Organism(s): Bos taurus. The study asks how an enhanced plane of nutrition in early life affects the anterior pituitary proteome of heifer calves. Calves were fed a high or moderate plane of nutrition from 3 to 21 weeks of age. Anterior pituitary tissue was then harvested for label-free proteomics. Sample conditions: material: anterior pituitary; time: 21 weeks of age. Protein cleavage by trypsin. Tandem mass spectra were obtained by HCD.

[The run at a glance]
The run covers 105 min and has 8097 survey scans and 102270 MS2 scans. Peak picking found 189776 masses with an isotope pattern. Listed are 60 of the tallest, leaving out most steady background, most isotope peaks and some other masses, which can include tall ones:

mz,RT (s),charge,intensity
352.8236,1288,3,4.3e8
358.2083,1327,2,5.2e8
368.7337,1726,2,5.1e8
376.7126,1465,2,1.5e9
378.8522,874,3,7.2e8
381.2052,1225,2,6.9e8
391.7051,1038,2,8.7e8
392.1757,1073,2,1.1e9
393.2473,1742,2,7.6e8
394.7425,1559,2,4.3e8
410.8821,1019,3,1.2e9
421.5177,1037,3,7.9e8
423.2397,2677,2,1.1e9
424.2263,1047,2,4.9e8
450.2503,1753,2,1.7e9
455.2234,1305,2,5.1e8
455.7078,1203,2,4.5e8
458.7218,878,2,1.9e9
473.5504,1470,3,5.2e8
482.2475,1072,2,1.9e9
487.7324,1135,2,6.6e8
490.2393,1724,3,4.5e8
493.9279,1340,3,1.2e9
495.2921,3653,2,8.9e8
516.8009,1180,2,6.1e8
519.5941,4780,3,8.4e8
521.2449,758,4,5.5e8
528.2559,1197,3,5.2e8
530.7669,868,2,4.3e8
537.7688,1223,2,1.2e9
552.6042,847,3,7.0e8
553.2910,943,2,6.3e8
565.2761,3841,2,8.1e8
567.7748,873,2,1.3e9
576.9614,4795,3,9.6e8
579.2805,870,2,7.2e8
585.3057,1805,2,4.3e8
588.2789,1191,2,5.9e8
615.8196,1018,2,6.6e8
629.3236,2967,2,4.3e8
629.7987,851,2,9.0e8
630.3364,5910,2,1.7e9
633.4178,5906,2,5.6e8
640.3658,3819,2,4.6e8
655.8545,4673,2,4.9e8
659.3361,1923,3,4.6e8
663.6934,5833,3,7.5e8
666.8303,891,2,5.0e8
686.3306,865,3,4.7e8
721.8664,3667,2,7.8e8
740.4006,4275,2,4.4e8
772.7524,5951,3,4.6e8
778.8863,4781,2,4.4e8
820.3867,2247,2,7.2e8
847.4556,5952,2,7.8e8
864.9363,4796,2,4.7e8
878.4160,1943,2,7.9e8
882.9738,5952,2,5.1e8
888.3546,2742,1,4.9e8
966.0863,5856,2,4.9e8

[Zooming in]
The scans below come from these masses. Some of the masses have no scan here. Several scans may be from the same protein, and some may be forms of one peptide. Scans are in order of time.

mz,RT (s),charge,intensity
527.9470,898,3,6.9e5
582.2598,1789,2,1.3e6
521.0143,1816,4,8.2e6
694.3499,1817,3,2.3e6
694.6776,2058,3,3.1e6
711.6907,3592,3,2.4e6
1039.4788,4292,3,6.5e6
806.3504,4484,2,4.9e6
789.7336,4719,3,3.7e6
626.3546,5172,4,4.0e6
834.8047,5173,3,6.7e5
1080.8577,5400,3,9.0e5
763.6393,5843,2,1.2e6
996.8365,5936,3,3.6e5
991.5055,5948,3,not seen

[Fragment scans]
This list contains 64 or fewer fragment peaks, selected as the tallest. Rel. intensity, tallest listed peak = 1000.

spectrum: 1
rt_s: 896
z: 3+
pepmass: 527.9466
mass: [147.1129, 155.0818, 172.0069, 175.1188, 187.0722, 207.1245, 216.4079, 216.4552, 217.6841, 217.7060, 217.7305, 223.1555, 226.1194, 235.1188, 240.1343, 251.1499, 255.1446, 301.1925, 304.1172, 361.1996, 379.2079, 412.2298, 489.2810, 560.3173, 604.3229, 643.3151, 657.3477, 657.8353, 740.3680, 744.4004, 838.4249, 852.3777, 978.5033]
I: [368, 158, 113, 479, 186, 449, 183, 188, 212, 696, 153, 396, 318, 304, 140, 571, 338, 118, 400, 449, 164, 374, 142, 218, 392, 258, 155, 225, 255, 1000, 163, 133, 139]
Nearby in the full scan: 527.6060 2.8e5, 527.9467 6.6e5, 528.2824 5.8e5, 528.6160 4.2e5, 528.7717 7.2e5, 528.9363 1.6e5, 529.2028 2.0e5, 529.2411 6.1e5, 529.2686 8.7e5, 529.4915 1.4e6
Matches:
1. HLQPQPHPSASGGIR (prob. 99%)
Annotated peaks:
175.1188 → y1+
207.1245 → int PH-CO
223.1555 → a2+
226.1194 → int QP
235.1188 → int PH
251.1499 → b2+
361.1996 → b3-H2O+
379.2079 → b3+
489.2810 → y5+
560.3173 → y6+
604.3229 → b5+
657.3477 → y13-H2O++
657.8353 → y13-NH3++
744.4004 → y8+
838.4249 → b7+
978.5033 → y10+

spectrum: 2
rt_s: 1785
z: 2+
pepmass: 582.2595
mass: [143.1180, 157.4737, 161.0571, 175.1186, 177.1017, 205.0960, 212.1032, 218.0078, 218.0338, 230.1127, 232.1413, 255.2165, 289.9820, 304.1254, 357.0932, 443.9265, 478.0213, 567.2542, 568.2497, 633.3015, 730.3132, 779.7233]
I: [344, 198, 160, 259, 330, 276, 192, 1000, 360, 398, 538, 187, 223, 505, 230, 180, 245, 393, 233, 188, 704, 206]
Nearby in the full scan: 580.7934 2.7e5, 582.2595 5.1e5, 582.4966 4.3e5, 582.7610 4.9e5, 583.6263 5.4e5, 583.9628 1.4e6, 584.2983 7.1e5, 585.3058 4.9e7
Matches:
1. GFTQYGYDGR (prob. 99%)
Annotated peaks:
175.1186 → y1+
177.1017 → a2+
205.0960 → b2+
232.1413 → y2+
567.2542 → y5+
730.3132 → y6+

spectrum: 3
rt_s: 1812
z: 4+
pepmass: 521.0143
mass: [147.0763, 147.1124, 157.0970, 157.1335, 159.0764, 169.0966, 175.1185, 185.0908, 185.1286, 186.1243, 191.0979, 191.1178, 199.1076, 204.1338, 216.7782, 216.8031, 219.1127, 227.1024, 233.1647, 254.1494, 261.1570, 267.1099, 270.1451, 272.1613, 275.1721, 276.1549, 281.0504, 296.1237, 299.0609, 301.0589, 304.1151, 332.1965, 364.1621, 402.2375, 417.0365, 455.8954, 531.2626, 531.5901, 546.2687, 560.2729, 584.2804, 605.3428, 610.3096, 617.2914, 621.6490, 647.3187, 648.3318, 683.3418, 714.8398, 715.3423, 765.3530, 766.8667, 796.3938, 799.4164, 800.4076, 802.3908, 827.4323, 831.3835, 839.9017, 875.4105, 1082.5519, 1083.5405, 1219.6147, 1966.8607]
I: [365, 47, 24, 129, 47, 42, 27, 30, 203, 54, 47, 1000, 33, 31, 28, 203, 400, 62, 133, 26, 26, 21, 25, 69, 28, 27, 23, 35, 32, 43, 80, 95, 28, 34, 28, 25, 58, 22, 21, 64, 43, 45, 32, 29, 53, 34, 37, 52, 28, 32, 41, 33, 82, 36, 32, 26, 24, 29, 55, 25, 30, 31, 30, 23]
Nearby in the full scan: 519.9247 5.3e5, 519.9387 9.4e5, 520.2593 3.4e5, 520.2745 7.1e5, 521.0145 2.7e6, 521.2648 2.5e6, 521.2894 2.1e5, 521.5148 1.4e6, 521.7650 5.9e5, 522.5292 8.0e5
Matches:
1. AFLASPEHMNRPINGNGKQ (prob. 99%)
Annotated peaks:
147.0763 → y1+
157.0970 → int SP-CO
157.1335 → int LA-CO
159.0764 → int AS
185.0908 → int SP
185.1286 → int LA
186.1243 → int GK
191.1178 → a2+
199.1076 → int PE-CO
219.1127 → b2+
227.1024 → int PE
233.1647 → int FL-CO
254.1494 → int LAS-H2O
261.1570 → int FL
267.1099 → int EH
272.1613 → int LAS
275.1721 → y2+
332.1965 → b3+
364.1621 → int PEH
455.8954 → y12+++
531.2626 → y14+++
560.2729 → y15+++
617.2914 → y6+
621.6490 → y17+++
683.3418 → y12++
796.3938 → y14++
827.4323 → y8+
831.3835 → y15-NH3++
839.9017 → y15++
875.4105 → y16++

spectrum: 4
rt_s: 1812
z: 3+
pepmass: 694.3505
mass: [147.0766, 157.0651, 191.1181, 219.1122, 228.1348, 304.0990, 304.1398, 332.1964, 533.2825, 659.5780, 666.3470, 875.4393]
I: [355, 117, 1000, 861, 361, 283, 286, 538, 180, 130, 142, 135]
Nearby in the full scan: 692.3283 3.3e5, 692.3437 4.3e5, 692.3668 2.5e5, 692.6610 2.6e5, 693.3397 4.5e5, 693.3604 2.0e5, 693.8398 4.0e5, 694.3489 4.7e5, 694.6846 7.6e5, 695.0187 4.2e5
The same neutral mass as scan 3, at another charge and at about the same time. Shared peaks include that scan's b2+, b3+ and y1+.
Matches:
1. AFLASPEHMNRPINGNGKQ (prob. 60%)
Annotated peaks:
147.0766 → y1+
191.1181 → a2+
219.1122 → b2+
228.1348 → int IN
332.1964 → b3+
875.4393 → b16++

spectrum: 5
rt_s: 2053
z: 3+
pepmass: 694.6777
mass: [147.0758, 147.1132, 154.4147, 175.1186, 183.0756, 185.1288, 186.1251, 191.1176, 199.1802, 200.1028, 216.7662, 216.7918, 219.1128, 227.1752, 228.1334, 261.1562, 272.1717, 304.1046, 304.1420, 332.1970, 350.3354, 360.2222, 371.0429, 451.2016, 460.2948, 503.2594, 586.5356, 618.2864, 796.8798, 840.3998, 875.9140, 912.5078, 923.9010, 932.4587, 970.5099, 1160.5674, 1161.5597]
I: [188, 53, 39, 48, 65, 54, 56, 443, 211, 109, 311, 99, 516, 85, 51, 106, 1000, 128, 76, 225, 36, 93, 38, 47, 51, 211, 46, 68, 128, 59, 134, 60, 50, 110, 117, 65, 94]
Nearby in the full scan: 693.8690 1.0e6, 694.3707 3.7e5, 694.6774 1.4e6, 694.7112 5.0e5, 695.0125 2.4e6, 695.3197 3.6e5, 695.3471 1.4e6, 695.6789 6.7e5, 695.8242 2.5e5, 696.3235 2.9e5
Relative to scan 3, the neutral mass is about 0.98 Da heavier. Shared peaks include that scan's b2+, b3+ and y1+. Shifted by that mass, divided by the ion's charge: scan 3's y6+ to 618.2864, y14++ to 796.8798, y15++ to 840.3998.
Matches:
1. AFLASPEHMNRPIN[Deamidated]GNGKQ (prob. 75%)
2. AFLASPEHMNRPINGN[Deamidated]GKQ (prob. 10%)
Annotated peaks, assuming the first:
147.0758 → y1+
191.1176 → a2+
219.1128 → b2+
332.1970 → b3+
503.2594 → y5+
618.2864 → y6+
796.8798 → y14++
840.3998 → y15++
875.9140 → b16++
932.4587 → y17++

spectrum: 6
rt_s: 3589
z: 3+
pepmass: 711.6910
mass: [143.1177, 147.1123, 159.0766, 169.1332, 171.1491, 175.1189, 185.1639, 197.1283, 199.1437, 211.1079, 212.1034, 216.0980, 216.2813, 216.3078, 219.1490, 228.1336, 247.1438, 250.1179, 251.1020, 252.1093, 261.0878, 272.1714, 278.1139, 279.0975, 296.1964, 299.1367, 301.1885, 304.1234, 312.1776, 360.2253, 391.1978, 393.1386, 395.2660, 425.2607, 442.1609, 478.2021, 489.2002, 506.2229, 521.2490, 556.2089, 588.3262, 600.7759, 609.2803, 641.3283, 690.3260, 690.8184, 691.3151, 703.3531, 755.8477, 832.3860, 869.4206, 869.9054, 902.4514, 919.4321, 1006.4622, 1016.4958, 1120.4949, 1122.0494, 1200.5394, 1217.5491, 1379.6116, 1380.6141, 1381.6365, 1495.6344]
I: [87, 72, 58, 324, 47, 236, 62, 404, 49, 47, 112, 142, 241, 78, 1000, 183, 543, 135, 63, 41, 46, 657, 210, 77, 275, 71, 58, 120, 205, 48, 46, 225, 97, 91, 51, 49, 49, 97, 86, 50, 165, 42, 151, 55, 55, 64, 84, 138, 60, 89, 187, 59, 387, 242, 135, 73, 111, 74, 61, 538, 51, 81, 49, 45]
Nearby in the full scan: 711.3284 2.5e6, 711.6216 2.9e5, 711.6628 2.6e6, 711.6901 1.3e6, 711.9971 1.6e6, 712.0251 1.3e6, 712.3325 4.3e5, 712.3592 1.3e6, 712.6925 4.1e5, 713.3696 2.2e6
Matches:
1. VPVVIDMPEHNPGNLGGTMR (prob. 90%)
Annotated peaks:
169.1332 → a2+
175.1189 → y1+
197.1283 → b2+
216.0980 → int GGT
228.1336 → int LGG
296.1964 → b3+
395.2660 → b4+
478.2021 → int PEHN
521.2490 → y5+
690.3260 → y13++
755.8477 → y14++
869.9054 → y16++
902.4514 → y9+
919.4321 → y17++
1016.4958 → y10+

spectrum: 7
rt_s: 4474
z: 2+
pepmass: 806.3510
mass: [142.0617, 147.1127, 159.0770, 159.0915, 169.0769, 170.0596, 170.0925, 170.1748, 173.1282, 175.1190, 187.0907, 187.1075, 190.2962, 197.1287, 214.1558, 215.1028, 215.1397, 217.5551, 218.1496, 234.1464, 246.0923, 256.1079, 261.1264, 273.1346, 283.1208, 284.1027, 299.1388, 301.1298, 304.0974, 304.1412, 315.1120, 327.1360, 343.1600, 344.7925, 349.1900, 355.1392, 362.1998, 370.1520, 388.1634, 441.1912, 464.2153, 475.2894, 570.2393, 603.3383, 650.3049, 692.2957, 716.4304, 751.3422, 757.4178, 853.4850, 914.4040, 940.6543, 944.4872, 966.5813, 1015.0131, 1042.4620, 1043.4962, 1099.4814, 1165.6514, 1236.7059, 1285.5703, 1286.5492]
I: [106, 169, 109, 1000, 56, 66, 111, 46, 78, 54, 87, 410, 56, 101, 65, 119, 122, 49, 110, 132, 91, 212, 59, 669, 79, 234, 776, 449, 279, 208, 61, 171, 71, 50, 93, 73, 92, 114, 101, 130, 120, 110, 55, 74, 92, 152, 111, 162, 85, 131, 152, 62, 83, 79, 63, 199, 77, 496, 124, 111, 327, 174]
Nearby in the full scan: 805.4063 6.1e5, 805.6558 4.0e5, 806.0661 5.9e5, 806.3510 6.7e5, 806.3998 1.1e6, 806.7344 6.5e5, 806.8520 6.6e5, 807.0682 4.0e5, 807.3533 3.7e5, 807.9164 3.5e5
Matches:
1. YYWGGAYTWDMAK (prob. 99%)
Annotated peaks:
147.1127 → y1+
159.0915 → imm W
218.1496 → y2+
299.1388 → a2+
327.1360 → b2+
349.1900 → y3+
464.2153 → y4+
570.2393 → b4+
650.3049 → y5+
751.3422 → y6+
914.4040 → y7+
1042.4620 → y9+
1099.4814 → y10+
1285.5703 → y11+
Likely also present: NWSAAGSAFC[Carbamidomethyl]QAAQLHLQLQSK (3+, m/z 806.07): y2+ 234.1464, b2+ 301.1298, y3+ 362.1998, b3+ 388.1634, y4+ 475.2894, y6+ 716.4304, y7+ 853.4850, y11+ 1236.7059

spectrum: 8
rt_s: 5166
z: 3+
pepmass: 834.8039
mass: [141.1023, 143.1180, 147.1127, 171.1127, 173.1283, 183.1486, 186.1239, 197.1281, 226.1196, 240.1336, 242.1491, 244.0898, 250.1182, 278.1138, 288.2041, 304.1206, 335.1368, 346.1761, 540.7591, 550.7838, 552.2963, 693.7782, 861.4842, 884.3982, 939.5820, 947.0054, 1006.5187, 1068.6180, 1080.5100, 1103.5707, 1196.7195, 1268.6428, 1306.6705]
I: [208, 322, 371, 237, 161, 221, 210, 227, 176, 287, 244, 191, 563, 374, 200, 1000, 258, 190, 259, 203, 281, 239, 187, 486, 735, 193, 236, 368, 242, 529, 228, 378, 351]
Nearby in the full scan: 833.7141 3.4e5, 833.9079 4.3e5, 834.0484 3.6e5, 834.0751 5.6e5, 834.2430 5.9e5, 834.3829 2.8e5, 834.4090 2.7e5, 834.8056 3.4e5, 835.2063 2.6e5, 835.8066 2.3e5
Matches:
1. AWRDPEEPVLLKEPVVLALAEK (prob. 90%)
Annotated peaks:
147.1127 → y1+
540.7591 → b9++
884.3982 → b7+
939.5820 → y9+
1068.6180 → y10+
1080.5100 → b9+
1196.7195 → y11+
1306.6705 → b11+

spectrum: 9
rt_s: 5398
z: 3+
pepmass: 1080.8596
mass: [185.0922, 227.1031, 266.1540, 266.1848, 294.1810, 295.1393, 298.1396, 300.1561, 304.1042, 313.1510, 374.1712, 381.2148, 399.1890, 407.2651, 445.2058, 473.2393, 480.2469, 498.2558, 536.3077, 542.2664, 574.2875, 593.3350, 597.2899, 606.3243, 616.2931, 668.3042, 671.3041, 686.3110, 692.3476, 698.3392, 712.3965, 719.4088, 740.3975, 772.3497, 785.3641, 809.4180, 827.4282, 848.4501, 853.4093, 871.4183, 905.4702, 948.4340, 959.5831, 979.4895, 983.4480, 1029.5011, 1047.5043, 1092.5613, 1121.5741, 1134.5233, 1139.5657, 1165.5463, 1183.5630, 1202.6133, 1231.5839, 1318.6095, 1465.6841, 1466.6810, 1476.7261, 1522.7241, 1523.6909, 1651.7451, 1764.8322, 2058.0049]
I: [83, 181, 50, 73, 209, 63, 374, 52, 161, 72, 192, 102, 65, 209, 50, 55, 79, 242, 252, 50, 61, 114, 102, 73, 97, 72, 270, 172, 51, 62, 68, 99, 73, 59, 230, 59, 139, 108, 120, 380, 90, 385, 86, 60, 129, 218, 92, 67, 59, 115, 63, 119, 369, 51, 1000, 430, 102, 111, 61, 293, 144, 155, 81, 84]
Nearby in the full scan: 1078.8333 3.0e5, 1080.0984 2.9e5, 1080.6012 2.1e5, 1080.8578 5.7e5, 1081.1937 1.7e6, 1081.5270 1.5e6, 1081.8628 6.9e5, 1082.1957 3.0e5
Matches:
1. VTPEAPFEPSQPPVIEGFSPSVYSTSESFK (prob. 99%)
Annotated peaks:
185.0922 → int PS
227.1031 → int PE
294.1810 → y2+
295.1393 → int PSQ-H2O
298.1396 → int PEA
300.1561 → int IEG
313.1510 → int PSQ
374.1712 → int PFE
381.2148 → y3+
399.1890 → int TPEA
407.2651 → int PPVI
445.2058 → int EAPF
480.2469 → b5-H2O+
498.2558 → b5+
536.3077 → int PPVIE
597.2899 → y5+
606.3243 → int PSQPPV
616.2931 → y11++
671.3041 → int PEAPFE
686.3110 → int PFEPSQ
698.3392 → y6+
785.3641 → y7+
853.4093 → b8-H2O+
871.4183 → b8+
948.4340 → y8+
1029.5011 → y19++
1047.5043 → y9+
1134.5233 → y10+
1165.5463 → b11-H2O+
1183.5630 → b11+
1231.5839 → y11+
1318.6095 → y12+
1465.6841 → y13+
1466.6810 → y13+ 13C
1476.7261 → b14+
1522.7241 → y14+
1651.7451 → y15+
1764.8322 → y16+
2058.0049 → y19+

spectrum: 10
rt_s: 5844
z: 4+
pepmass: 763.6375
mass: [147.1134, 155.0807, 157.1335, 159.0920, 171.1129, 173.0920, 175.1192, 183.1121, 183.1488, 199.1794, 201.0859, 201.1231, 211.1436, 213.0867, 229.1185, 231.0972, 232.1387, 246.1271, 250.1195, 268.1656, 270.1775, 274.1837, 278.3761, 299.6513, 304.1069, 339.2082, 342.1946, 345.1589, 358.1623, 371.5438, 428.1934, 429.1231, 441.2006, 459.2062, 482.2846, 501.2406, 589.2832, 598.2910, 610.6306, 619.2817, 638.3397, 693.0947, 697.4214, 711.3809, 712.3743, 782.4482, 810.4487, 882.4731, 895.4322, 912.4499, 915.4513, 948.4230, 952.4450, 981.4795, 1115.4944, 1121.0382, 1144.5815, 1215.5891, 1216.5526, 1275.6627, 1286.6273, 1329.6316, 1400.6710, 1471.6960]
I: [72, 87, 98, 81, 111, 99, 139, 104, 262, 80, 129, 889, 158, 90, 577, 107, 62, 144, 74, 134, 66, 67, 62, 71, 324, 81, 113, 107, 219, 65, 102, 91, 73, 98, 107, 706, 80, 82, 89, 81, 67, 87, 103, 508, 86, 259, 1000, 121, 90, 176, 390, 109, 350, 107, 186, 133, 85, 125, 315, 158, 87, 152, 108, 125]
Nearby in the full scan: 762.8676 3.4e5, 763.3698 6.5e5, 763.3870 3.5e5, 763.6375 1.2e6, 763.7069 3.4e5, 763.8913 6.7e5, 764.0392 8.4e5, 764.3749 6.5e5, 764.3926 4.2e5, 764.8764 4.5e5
Matches:
1. TRENPLVPIGC[Carbamidomethyl]LGTAAALTYGLYC[Carbamidomethyl]FHR via the M+1 peak (prob. 99%)
Annotated peaks:
175.1192 → y1+
268.1656 → int PIG
299.6513 → b5++
428.1934 → int PIGC[Carbamidomethyl]
501.2406 → b4+
598.2910 → b5+
619.2817 → y4+
711.3809 → b6+
782.4482 → a7+
810.4487 → b7+
895.4322 → y6+
952.4450 → y7+
1115.4944 → y8+
1121.0382 → y20++
1216.5526 → y9+
1275.6627 → y23++
1329.6316 → y10+
1400.6710 → y11+
1471.6960 → y12+

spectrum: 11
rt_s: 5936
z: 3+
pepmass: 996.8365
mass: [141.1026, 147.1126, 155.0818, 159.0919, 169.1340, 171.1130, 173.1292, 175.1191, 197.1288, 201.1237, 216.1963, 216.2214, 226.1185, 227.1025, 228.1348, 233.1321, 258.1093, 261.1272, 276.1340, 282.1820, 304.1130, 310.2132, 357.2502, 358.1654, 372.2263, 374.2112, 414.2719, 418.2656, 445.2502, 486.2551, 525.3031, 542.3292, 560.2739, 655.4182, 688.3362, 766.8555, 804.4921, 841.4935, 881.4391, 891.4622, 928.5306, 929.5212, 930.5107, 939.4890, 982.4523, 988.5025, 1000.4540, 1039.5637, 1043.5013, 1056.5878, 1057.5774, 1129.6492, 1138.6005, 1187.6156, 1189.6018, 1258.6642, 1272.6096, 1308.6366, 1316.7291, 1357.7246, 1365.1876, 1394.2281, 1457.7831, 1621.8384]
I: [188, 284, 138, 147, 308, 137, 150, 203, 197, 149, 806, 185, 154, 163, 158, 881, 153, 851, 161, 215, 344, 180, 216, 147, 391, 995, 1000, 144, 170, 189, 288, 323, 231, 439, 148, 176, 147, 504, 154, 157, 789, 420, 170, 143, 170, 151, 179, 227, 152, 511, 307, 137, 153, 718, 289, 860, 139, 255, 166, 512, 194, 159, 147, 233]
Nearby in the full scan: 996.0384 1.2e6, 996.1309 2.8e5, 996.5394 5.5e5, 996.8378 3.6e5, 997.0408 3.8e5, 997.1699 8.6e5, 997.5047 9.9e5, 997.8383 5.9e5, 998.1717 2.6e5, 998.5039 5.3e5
Matches:
1. M[Oxidation]LLADQGQSWKEEVVAMQSWLQGPLK (prob. 99%)
Annotated peaks:
147.1126 → y1+
155.0818 → int GP
159.0919 → imm W
171.1130 → int VA
197.1288 → b2-CH4SO+
233.1321 → a2+
261.1272 → b2+
310.2132 → b3-CH4SO+
357.2502 → y3+
374.2112 → b3+
414.2719 → y4+
445.2502 → b4+
486.2551 → int KEEV
525.3031 → y5-NH3+
542.3292 → y5+
560.2739 → b5+
655.4182 → y6+
688.3362 → b6+
766.8555 → b13++
841.4935 → y7+
928.5306 → y8+
1039.5637 → y9-NH3+
1056.5878 → y9+
1187.6156 → y10+
1258.6642 → y11+
1357.7246 → y12+

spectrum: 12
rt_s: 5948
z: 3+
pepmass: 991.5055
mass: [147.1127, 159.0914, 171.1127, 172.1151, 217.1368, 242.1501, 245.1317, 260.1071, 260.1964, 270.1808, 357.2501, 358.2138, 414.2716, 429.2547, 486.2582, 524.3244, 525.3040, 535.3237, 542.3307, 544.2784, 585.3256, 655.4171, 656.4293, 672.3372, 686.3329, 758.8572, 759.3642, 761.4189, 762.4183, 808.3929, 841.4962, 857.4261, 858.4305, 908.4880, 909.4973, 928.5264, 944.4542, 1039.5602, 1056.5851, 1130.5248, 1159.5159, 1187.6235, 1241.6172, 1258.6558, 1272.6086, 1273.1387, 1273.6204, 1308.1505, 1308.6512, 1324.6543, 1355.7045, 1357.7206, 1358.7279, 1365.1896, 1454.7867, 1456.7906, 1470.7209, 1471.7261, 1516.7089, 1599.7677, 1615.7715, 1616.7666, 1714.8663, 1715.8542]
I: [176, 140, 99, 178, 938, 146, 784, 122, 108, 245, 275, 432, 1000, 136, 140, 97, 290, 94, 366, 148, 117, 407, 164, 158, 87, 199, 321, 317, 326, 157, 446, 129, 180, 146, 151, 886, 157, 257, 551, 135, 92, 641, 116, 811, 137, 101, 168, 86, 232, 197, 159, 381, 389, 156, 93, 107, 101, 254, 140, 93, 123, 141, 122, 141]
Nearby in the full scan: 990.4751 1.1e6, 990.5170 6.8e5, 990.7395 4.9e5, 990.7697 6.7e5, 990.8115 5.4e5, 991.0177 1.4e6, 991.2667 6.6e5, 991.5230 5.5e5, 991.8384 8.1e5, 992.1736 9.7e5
Relative to scan 11, the neutral mass is about 15.99 Da lighter. Shared peaks include that scan's y5+, y6+, y7+, y8+, y9+, y10+, y11+ and y12+. Shifted by that mass: that scan's b2+ to 245.1317, b3+ to 358.2138, b4+ to 429.2547, b5+ to 544.2784, b6+ to 672.3372.
Matches:
1. MLLADQGQSWKEEVVAMQSWLQGPLK (prob. 99%)
Annotated peaks:
147.1127 → y1+
159.0914 → imm W
171.1127 → int VA
217.1368 → a2+
242.1501 → int LQ
245.1317 → b2+
260.1071 → int MQ
260.1964 → y2+
270.1808 → int VVA
357.2501 → y3+
358.2138 → b3+
414.2716 → y4+
429.2547 → b4+
486.2582 → int KEEV
525.3040 → y5-NH3+
542.3307 → y5+
544.2784 → b5+
655.4171 → y6+
672.3372 → b6+
758.8572 → b13++
759.3642 → b13++ 13C
808.3929 → b14++
841.4962 → y7+
857.4261 → b8+
928.5264 → y8+
944.4542 → b9+
1039.5602 → y9-NH3+
1056.5851 → y9+
1130.5248 → b10+
1187.6235 → y10+
1258.6558 → y11+
1308.1505 → y23++
1308.6512 → b23++
1355.7045 → y24-H2O++
1357.7206 → y12+
1358.7279 → y12+ 13C
1456.7906 → y13+
1516.7089 → b13+
1615.7715 → b14+
1616.7666 → b14+ 13C
1714.8663 → b15+

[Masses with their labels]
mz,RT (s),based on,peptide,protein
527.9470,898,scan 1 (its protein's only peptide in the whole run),HLQPQPHPSASGGIR,CAMSAP2 (rests on one peptide)
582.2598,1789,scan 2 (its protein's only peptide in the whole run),GFTQYGYDGR,LOC100125916 protein (A8E4P0) (rests on one peptide)
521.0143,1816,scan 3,AFLASPEHMNRPINGNGKQ,GSTP1
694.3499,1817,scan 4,AFLASPEHMNRPINGNGKQ (uncertain),"GSTP1, if the peptide is right"
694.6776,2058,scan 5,AFLASPEHMNRPIN[Deamidated]GNGKQ (site uncertain),GSTP1
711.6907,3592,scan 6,VPVVIDMPEHNPGNLGGTMR,CTPS2
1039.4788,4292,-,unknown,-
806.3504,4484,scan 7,YYWGGAYTWDMAK,FGB
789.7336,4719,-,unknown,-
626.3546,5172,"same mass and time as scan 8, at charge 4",AWRDPEEPVLLKEPVVLALAEK,AKR1A1
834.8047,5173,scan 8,AWRDPEEPVLLKEPVVLALAEK,AKR1A1
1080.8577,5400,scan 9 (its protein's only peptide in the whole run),VTPEAPFEPSQPPVIEGFSPSVYSTSESFK,HIGD2A (rests on one peptide)
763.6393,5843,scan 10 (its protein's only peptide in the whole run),TRENPLVPIGC[Carbamidomethyl]LGTAAALTYGLYC[Carbamidomethyl]FHR via the M+1 peak,HIGD2A (rests on one peptide)
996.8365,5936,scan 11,M[Oxidation]LLADQGQSWKEEVVAMQSWLQGPLK,GSTP1
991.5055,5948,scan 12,MLLADQGQSWKEEVVAMQSWLQGPLK,GSTP1

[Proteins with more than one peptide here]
- Scans 3, 5, 11 and 12: 2 peptides of Glutathione S-transferase P (GSTP1, P28801). These scans cover residues 20-45 and 192-210 of its 210 residues. Scan 4 may belong here too.
- Scans 9 and 10: 2 peptides of HIG1 domain family, member 2A (HIGD2A, Q05AT5). These scans cover residues 7-36 and 43-69 of its 106 residues.